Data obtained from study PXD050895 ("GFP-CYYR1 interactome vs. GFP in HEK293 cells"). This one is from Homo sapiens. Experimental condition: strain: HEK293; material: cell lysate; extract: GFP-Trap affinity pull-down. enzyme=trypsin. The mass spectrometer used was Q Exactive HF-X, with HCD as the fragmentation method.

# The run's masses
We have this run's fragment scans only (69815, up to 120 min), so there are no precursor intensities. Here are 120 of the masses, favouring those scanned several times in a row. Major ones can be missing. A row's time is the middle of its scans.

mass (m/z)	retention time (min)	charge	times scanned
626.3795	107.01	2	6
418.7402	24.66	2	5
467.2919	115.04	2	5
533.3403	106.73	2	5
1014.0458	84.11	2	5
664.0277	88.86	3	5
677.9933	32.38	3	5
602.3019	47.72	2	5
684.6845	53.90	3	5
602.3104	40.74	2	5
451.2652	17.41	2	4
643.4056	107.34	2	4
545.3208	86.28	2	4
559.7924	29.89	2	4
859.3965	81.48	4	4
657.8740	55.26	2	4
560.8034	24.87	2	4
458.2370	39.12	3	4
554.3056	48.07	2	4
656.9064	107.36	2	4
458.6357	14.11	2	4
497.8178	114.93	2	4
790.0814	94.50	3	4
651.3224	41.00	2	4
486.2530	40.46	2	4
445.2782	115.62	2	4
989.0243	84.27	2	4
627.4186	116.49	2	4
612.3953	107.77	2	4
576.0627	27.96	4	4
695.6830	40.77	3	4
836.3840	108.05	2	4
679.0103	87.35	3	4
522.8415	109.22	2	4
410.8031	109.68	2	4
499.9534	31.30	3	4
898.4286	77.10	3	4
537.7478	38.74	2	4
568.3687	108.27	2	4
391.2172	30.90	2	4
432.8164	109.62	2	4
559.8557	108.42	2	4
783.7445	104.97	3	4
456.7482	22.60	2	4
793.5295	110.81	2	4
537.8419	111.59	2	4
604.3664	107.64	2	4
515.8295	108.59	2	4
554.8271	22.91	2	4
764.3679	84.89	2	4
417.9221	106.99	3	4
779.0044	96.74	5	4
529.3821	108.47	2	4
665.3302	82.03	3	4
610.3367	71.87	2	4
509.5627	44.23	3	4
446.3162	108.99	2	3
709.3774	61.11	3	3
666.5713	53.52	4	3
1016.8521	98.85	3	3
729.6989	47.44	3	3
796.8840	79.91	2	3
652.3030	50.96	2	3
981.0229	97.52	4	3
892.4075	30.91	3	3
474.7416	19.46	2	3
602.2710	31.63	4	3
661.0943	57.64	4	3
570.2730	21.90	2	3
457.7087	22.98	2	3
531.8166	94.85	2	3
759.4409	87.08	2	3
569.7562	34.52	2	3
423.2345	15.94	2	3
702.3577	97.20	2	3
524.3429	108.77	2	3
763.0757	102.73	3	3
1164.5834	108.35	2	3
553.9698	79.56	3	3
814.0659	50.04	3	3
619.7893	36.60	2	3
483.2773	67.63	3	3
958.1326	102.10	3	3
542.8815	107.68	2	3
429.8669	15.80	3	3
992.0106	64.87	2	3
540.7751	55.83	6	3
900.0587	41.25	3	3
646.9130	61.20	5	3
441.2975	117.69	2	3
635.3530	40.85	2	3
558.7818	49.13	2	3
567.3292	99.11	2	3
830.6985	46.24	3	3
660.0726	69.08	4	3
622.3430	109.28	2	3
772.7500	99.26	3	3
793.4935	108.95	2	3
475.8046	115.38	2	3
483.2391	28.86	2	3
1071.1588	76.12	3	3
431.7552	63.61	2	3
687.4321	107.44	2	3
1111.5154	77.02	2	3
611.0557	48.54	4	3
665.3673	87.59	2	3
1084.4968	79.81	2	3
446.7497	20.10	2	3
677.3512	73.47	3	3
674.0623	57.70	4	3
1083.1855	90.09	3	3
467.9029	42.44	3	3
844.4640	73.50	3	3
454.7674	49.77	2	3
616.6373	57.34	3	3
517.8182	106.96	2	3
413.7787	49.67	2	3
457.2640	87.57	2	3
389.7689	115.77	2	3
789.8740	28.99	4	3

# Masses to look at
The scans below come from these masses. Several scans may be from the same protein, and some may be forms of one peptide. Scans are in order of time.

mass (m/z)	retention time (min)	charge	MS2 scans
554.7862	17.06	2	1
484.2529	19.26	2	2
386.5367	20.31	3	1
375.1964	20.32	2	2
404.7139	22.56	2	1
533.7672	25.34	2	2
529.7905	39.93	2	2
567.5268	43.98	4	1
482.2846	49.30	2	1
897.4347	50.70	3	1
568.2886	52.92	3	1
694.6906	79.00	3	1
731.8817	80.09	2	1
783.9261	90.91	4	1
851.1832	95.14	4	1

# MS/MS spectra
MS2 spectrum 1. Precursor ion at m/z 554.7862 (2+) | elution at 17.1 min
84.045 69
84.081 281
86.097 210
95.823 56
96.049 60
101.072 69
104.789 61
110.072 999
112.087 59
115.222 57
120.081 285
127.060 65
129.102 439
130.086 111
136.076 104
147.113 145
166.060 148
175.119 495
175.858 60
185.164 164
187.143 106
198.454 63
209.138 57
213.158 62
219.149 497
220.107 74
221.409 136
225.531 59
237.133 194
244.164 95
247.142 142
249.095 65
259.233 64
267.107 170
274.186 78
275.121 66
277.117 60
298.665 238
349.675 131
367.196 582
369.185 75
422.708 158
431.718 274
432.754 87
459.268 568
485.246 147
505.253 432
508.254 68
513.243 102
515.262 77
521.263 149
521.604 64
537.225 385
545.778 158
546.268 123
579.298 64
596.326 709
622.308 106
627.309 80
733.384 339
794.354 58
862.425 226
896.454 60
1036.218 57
Assignments: {"84.045": "E-H2O immonium", "101.072": "Q immonium", "110.072": "H immonium", "112.087": "R-NH3 immonium", "120.081": "F immonium", "175.119": "y1", "219.149": "a2", "247.142": "b2", "267.107": "internal EH", "274.186": "y2", "277.117": "internal FE", "298.665": "y5^2+", "367.196": "y6^2+", "422.708": "y7-H2O^2+", "431.718": "y7^2+", "459.268": "y4", "505.253": "y8^2+", "513.243": "b4", "545.778": "precursor-H2O^2+", "546.268": "precursor-NH3^2+", "579.298": "y5-NH3", "596.326": "y5", "733.384": "y6", "862.425": "y7"}
Suggested sequence: VFEHHGQVR, probability 99%

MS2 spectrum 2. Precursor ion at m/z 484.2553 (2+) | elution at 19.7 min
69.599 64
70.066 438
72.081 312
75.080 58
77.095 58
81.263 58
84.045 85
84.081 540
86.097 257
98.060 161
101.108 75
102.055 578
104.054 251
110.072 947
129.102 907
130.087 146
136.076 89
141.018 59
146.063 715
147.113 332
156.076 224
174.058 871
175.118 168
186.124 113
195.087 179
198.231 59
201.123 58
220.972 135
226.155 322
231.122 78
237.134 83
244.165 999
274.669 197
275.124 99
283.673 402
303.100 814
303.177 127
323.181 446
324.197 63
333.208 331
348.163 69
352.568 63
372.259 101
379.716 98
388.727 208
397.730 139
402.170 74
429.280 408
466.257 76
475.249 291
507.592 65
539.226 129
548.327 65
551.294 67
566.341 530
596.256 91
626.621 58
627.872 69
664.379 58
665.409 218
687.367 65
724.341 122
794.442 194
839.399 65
Assignments: {"70.066": "P immonium", "72.081": "V immonium", "84.045": "E-H2O immonium", "84.081": "K-NH3 immonium", "101.108": "K immonium", "102.055": "E immonium", "104.054": "M immonium", "110.072": "H immonium", "129.102": "y1-H2O", "130.087": "y1-NH3", "146.063": "a1", "147.113": "y1", "174.058": "b1", "186.124": "internal GK", "195.087": "internal HG", "226.155": "y2-H2O", "237.134": "internal VH", "244.165": "y2", "283.673": "y5^2+", "303.100": "b2", "323.181": "internal HGK", "333.208": "y6^2+", "372.259": "y3", "388.727": "y7-H2O^2+", "397.730": "y7^2+", "402.170": "b3", "429.280": "y4", "475.249": "precursor-H2O^2+", "539.226": "b4", "566.341": "y5", "596.256": "b5", "665.409": "y6", "724.341": "b6", "794.442": "y7"}
Suggested sequence: [Acetyl]-MEVHGKPK, probability 99%

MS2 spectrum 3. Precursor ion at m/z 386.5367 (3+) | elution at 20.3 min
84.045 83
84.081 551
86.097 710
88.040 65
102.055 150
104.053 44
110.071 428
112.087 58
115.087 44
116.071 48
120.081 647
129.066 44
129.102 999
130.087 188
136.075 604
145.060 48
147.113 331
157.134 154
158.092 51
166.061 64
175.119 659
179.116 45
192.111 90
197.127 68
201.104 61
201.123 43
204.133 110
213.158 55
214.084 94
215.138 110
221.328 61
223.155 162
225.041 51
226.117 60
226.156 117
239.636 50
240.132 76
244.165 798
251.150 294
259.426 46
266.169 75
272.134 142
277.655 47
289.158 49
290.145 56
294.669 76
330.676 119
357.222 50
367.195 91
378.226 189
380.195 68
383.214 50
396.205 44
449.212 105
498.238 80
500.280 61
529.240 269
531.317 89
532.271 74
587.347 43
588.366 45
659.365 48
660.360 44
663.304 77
Assignments: {"84.081": "K-NH3 immonium", "86.097": "L/I immonium", "88.040": "D immonium", "112.087": "R-NH3 immonium", "129.102": "y1-H2O", "130.087": "y1-NH3", "136.075": "Y immonium", "147.113": "y1", "204.133": "y2", "239.636": "y4-NH3^2+", "272.134": "b2", "357.222": "a3", "367.195": "y3", "396.205": "b6^2+", "663.304": "b5"}
Suggested sequence: RDIYDKYGK, probability 99%

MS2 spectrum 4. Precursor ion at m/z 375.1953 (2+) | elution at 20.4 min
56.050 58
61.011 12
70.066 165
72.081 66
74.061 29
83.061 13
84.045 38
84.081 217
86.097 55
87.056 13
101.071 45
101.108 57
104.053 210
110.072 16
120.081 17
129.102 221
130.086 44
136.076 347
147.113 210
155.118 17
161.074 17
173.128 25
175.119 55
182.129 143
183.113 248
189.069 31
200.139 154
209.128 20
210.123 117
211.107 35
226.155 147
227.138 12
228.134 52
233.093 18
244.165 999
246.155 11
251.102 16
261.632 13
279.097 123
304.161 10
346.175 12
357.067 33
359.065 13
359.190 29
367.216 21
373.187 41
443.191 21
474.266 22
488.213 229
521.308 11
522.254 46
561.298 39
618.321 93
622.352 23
Assignments: {"70.066": "P immonium", "72.081": "V immonium", "74.061": "T immonium", "84.081": "K-NH3 immonium", "101.108": "K immonium", "104.053": "M immonium", "129.102": "y1-H2O", "130.086": "y1-NH3", "147.113": "y1", "226.155": "y2-H2O", "227.138": "y2-NH3", "244.165": "y2", "359.190": "b4", "488.213": "b5-H2O", "561.298": "y5"}
Suggested sequence: STAVM[Oxidation]PK, probability 75% / another sequence or form, probability 25%

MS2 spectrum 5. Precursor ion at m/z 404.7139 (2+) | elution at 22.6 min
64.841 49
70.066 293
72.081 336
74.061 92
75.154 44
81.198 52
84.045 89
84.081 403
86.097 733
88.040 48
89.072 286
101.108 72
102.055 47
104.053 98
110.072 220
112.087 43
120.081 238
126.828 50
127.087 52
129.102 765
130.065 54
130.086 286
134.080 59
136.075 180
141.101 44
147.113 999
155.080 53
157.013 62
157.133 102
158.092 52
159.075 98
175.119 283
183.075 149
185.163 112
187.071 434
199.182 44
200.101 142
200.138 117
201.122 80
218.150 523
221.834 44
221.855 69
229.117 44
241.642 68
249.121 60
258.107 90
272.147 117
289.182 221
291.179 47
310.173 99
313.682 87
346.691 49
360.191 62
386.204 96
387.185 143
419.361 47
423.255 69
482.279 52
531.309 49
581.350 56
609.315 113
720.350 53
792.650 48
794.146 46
Assignments: none
Suggested sequence: unassigned

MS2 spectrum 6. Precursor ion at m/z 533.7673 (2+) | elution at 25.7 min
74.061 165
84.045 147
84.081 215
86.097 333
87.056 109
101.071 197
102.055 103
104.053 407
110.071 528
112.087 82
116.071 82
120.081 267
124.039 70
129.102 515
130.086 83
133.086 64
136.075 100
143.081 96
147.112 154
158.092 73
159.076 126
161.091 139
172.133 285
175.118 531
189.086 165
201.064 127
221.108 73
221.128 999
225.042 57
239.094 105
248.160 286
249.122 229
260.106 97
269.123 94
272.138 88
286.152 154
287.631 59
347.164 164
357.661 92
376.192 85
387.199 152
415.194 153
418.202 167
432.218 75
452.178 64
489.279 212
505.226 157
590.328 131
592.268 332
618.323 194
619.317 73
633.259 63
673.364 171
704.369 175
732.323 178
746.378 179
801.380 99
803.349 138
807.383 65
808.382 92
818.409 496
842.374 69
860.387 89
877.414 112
Assignments: {"74.061": "a1", "86.097": "L/I immonium", "87.056": "N immonium", "112.087": "R-NH3 immonium", "120.081": "F immonium", "158.092": "y1-NH3", "175.118": "y1", "221.128": "a2", "249.122": "b2", "489.279": "y4", "590.328": "y5", "704.369": "y6", "801.380": "y7-NH3", "818.409": "y7"}
Suggested sequence: TFNNTSNLR, probability 99%

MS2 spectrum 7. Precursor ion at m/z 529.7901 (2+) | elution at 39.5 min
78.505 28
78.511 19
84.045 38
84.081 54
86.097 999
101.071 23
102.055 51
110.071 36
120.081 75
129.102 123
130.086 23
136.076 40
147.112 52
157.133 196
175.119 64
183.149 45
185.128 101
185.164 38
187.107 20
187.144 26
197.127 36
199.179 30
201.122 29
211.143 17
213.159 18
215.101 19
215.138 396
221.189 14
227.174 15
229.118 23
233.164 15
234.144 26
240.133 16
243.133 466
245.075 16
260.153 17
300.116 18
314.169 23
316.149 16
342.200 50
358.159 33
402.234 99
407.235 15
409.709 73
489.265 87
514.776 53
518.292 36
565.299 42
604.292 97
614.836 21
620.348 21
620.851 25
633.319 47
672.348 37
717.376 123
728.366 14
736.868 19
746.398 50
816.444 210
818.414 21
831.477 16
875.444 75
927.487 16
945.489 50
Assignments: {"84.045": "E-H2O immonium", "84.081": "K-NH3 immonium", "86.097": "L/I immonium", "102.055": "E immonium", "129.102": "y1-H2O", "130.086": "y1-NH3", "147.112": "y1", "185.164": "internal VL-CO", "201.122": "internal EV-CO", "213.159": "internal VL", "215.138": "a2", "229.118": "internal EV", "234.144": "y2", "243.133": "b2", "300.116": "internal DSP", "316.149": "internal LDS", "342.200": "b3", "402.234": "y4", "489.265": "y5", "604.292": "y6", "717.376": "y7", "816.444": "y8", "945.489": "y9"}
Suggested sequence: IEVLDSPASK, probability 99%
Apparently also in the isolation window: ALELDGQSVK (2+), giving b2 185.128, b3 314.169, y5 518.292, y6 633.319, y7 746.398, y8 875.444

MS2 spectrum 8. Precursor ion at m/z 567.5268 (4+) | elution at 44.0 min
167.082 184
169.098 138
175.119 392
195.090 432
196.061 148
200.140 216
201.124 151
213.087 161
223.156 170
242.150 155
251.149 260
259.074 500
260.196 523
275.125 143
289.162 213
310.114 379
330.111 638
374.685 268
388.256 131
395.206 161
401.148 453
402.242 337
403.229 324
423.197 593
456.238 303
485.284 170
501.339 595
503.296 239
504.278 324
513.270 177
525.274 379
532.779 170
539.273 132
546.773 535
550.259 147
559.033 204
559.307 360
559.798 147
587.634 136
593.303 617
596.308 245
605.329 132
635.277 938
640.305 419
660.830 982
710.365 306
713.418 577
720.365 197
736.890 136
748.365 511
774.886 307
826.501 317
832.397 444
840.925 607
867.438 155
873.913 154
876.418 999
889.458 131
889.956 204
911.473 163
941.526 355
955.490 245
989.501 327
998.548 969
Assignments: {"213.087": "b2-CH4SO", "259.074": "b2-H2O", "330.111": "b3-H2O", "401.148": "b4-H2O", "525.274": "y5", "546.773": "y10-NH3^2+", "593.303": "y16^3+", "640.305": "y6", "832.397": "y15-NH3^2+", "840.925": "y15^2+", "867.438": "y8", "889.458": "y16^2+", "889.956": "y16^2+ 13C"}
Suggested sequence: EM[Oxidation]AAAPPGRFNIENIDGPHSK, probability 90%
Apparently also in the isolation window: HGDLPDIQIK (2+), giving y2 260.196, b3 310.114, y3 388.256, b4 423.197, y4 501.339, b6 635.277, y6 713.418, b7 748.365, y7 826.501, b8 876.418, y8 941.526, b9 989.501, y9 998.548

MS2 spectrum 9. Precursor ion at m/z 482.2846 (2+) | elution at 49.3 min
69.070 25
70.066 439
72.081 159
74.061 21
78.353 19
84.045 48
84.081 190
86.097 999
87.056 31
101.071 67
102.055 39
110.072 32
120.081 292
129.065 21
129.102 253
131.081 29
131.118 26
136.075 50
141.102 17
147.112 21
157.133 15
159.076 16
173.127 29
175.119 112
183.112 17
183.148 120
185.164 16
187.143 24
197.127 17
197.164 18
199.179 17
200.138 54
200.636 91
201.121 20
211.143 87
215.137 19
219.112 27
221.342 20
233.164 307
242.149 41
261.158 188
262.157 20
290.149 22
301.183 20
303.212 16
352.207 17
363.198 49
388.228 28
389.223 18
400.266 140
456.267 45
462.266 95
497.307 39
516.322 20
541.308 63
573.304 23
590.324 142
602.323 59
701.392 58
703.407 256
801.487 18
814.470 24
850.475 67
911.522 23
Assignments: {"72.081": "V immonium", "74.061": "T immonium", "84.045": "Q-NH3 immonium", "86.097": "L/I immonium", "101.071": "Q immonium", "120.081": "F immonium", "173.127": "internal VT-CO", "175.119": "y1", "183.112": "internal VT-H2O", "201.121": "internal VT", "233.164": "a2", "242.149": "internal LQ", "261.158": "b2", "352.207": "y6^2+", "363.198": "y3", "462.266": "y4", "590.324": "y5", "703.407": "y6", "850.475": "y7"}
Suggested sequence: IFLQVTSR, probability 99%

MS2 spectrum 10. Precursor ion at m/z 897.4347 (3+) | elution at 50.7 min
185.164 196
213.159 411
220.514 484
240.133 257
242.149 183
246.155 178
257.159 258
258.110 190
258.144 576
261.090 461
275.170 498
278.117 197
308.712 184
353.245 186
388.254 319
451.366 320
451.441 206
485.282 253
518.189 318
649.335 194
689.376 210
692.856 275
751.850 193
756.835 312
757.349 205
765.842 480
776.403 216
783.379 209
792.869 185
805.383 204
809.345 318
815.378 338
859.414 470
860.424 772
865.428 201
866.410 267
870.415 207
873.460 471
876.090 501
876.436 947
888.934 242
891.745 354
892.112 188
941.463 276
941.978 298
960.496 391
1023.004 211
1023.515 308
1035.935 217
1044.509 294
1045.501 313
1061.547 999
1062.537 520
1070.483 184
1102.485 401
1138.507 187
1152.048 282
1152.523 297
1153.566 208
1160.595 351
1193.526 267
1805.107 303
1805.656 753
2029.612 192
Assignments: {"185.164": "internal VI-CO", "213.159": "internal VI", "242.149": "internal IQ", "257.159": "y2-H2O", "258.144": "y2-NH3", "261.090": "b2", "275.170": "y2", "388.254": "y3", "518.189": "b4", "649.335": "y12^2+", "689.376": "y6", "692.856": "y13^2+", "756.835": "b13-H2O^2+", "765.842": "b13^2+", "776.403": "y7", "809.345": "b6", "815.378": "b14^2+", "873.460": "y8", "891.745": "precursor-NH3^3+", "941.463": "y18^2+", "960.496": "y9", "1023.004": "y19^2+", "1044.509": "y10-NH3", "1061.547": "y10", "1102.485": "b20^2+", "1160.595": "y11", "1193.526": "b10"}
Suggested sequence: [Acetyl]-AM[Oxidation]QEKYPTEGISHVTSPSSDVIQK, probability 99%

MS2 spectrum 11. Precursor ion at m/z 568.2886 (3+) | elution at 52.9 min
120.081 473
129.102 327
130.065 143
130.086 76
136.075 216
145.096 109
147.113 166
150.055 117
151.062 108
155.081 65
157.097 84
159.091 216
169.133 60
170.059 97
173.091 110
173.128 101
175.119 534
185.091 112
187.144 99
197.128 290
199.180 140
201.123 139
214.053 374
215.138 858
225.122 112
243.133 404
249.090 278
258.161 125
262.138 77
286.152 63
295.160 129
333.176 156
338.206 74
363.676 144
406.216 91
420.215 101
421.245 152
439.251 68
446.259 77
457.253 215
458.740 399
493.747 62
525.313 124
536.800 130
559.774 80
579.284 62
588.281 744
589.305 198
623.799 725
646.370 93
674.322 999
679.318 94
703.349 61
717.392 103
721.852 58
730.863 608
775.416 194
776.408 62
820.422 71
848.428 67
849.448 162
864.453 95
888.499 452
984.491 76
Assignments: {"145.096": "internal TA-CO", "155.081": "internal TA-H2O", "159.091": "W immonium", "173.091": "internal TA", "175.119": "y1", "215.138": "a2", "225.122": "b2-H2O", "243.133": "b2", "286.152": "y4-H2O^2+", "295.160": "y4^2+", "338.206": "b3-H2O", "439.251": "b4-H2O", "458.740": "y8^2+", "559.774": "y10^2+", "588.281": "y11^2+", "589.305": "y4", "623.799": "y12^2+", "674.322": "y13^2+", "703.349": "y6", "721.852": "y14-H2O^2+", "730.863": "y14^2+"}
Suggested sequence: ELLTAGSDGRGGIWDR, probability 99%

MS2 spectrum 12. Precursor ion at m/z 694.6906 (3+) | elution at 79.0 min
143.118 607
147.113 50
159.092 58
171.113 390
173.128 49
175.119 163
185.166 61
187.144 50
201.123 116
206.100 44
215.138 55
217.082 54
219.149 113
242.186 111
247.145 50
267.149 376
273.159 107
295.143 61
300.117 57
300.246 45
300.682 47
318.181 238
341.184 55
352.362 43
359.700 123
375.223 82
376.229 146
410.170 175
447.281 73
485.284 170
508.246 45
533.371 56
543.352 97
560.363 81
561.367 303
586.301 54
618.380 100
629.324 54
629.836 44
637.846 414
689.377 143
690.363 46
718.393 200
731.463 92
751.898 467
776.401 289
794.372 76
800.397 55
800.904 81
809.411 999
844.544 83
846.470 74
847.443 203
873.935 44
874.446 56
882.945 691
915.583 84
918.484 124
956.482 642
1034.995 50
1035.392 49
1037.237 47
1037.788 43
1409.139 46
Assignments: {"143.118": "a2", "171.113": "b2", "175.119": "y1", "187.144": "internal TL-CO", "215.138": "internal TL", "219.149": "internal VF-CO", "247.145": "internal VF", "267.149": "internal FF-CO", "295.143": "internal FF", "318.181": "b3", "359.700": "y7^2+", "410.170": "internal FFD", "629.324": "y12-NH3^2+", "637.846": "y12^2+", "718.393": "y7", "751.898": "y14^2+", "800.904": "y15-NH3^2+", "809.411": "y15^2+", "873.935": "y16-H2O^2+", "882.945": "y16^2+", "956.482": "y17^2+"}
Suggested sequence: AVFFDLDNTLIDTAGASRR, probability 90%
Apparently also in the isolation window: TDEQALLSSILAK (2+), giving y1 147.113, b2 217.082, y6 618.380, y7 731.463, y8 844.544, y9 915.583

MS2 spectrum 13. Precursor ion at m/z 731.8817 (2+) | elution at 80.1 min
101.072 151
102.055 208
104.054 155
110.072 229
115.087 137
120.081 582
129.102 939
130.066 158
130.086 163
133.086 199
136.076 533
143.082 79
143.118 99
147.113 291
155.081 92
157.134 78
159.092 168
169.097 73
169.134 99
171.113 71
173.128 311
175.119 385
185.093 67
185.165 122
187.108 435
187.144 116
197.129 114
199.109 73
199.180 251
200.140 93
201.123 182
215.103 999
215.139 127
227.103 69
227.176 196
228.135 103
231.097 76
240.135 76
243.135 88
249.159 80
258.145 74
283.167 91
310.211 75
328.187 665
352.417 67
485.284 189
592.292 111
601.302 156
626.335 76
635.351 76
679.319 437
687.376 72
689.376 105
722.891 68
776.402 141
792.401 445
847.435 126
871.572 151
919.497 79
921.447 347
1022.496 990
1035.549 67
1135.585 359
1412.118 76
Assignments: {"102.055": "E immonium", "175.119": "y1", "187.108": "a2", "215.103": "b2", "328.187": "b3", "592.292": "y5", "679.319": "y6", "792.401": "y7", "921.447": "y8", "1022.496": "y9", "1135.585": "y10"}
Suggested sequence: DVLLTELSNCTVR, probability 99%

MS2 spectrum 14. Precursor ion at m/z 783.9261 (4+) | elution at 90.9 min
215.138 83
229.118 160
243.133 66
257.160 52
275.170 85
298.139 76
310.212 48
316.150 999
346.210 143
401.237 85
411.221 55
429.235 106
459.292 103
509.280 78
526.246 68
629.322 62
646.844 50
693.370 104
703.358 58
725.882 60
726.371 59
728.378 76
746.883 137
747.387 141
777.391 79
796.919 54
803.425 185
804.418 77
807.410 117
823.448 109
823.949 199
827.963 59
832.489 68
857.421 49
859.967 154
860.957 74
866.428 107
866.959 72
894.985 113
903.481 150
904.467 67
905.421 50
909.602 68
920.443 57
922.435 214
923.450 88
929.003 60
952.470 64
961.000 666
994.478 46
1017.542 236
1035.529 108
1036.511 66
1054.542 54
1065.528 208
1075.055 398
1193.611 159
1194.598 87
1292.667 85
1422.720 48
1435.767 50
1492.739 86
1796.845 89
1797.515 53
Assignments: {"257.160": "y2-NH3", "693.370": "y6", "796.919": "b17^2+", "807.410": "y7", "894.985": "b19^2+", "905.421": "y8-NH3", "922.435": "y8", "1035.529": "y9", "1292.667": "b27^2+"}
Suggested sequence: AAPDPVLEAGPVAHGPLPVPLVLDNGSFQVR, probability 60% / another sequence or form, probability 40%
Apparently also in the isolation window: SLDLDSIIAEVKAQYEDIAQK (3+), giving y2 275.170, b3 316.150, y3 346.210, b4 429.235, y4 459.292, y6 703.358, y7 866.428, y8 994.478, y10 1193.611

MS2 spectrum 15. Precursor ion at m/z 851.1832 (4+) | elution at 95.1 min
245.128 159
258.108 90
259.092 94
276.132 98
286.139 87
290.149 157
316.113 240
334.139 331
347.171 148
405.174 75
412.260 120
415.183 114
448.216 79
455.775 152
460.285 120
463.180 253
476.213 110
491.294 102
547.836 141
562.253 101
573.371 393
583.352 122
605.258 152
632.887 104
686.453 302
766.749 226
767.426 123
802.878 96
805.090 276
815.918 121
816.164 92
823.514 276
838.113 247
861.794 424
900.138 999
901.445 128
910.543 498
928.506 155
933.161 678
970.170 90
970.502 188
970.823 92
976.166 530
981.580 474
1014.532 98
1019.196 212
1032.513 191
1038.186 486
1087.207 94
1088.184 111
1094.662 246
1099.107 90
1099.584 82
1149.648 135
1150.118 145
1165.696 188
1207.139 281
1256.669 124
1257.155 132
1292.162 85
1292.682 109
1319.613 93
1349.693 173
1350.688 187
Assignments: {"259.092": "internal EE", "276.132": "internal AFG", "286.139": "internal VDA", "290.149": "b3", "316.113": "internal GEE", "334.139": "internal FGE", "347.171": "b4", "405.174": "internal AFGE", "412.260": "y7^2+", "415.183": "internal GEEV", "448.216": "a5", "455.775": "y8^2+", "460.285": "y4", "463.180": "internal FGEE", "476.213": "b5", "491.294": "y9^2+", "547.836": "y10^2+", "573.371": "y5", "583.352": "y11^2+", "605.258": "b6", "632.887": "y12^2+", "686.453": "y6", "766.749": "y22^3+", "805.090": "y23^3+", "823.514": "y7", "838.113": "y24^3+", "861.794": "y25^3+", "900.138": "y26^3+", "910.543": "y8", "933.161": "y27^3+", "976.166": "y28^3+", "981.580": "y9", "1019.196": "y29^3+", "1038.186": "y30^3+", "1087.207": "y31^3+", "1094.662": "y10", "1099.107": "y21^2+", "1165.696": "y11", "1207.139": "y23^2+", "1256.669": "y24^2+", "1349.693": "y26^2+"}
Suggested sequence: AAFGEEVDAVDTGISRETSSDVALASHILTALR, probability 99%

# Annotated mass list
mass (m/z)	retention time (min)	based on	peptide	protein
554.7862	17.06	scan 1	VFEHHGQVR	GTF2H2C (or a close relative)
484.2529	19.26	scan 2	[Acetyl]-MEVHGKPK	NOPCHAP1
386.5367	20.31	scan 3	RDIYDKYGK	DNAJB6
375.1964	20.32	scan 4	STAVM[Oxidation]PK (uncertain)	SCAPER, if the peptide is right
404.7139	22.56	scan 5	unassigned	-
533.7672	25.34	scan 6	TFNNTSNLR	ZNF691
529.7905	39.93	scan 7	IEVLDSPASK	NOPCHAP1
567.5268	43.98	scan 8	EM[Oxidation]AAAPPGRFNIENIDGPHSK	NOPCHAP1
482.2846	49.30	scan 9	IFLQVTSR	TBCC
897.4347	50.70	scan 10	[Acetyl]-AM[Oxidation]QEKYPTEGISHVTSPSSDVIQK	CEP85
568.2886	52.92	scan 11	ELLTAGSDGRGGIWDR	NOPCHAP1
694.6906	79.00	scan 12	AVFFDLDNTLIDTAGASRR	NANP
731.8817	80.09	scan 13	DVLLTELSNCTVR	TBCC
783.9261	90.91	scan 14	AAPDPVLEAGPVAHGPLPVPLVLDNGSFQVR (uncertain)	ACTR5, if the peptide is right
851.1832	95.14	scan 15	AAFGEEVDAVDTGISRETSSDVALASHILTALR	DFFA

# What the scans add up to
- Scans 2, 7, 8 and 11: 4 peptides of NOP protein chaperone 1 (NOPCHAP1, Q8N5I9). These scans cover residues 1-8, 28-43, 89-109 and 173-182 of its 185 residues.
- Scans 9 and 13: 2 peptides of Tubulin-specific chaperone C (TBCC, Q15814). These scans cover residues 205-217 and 271-278 of its 346 residues.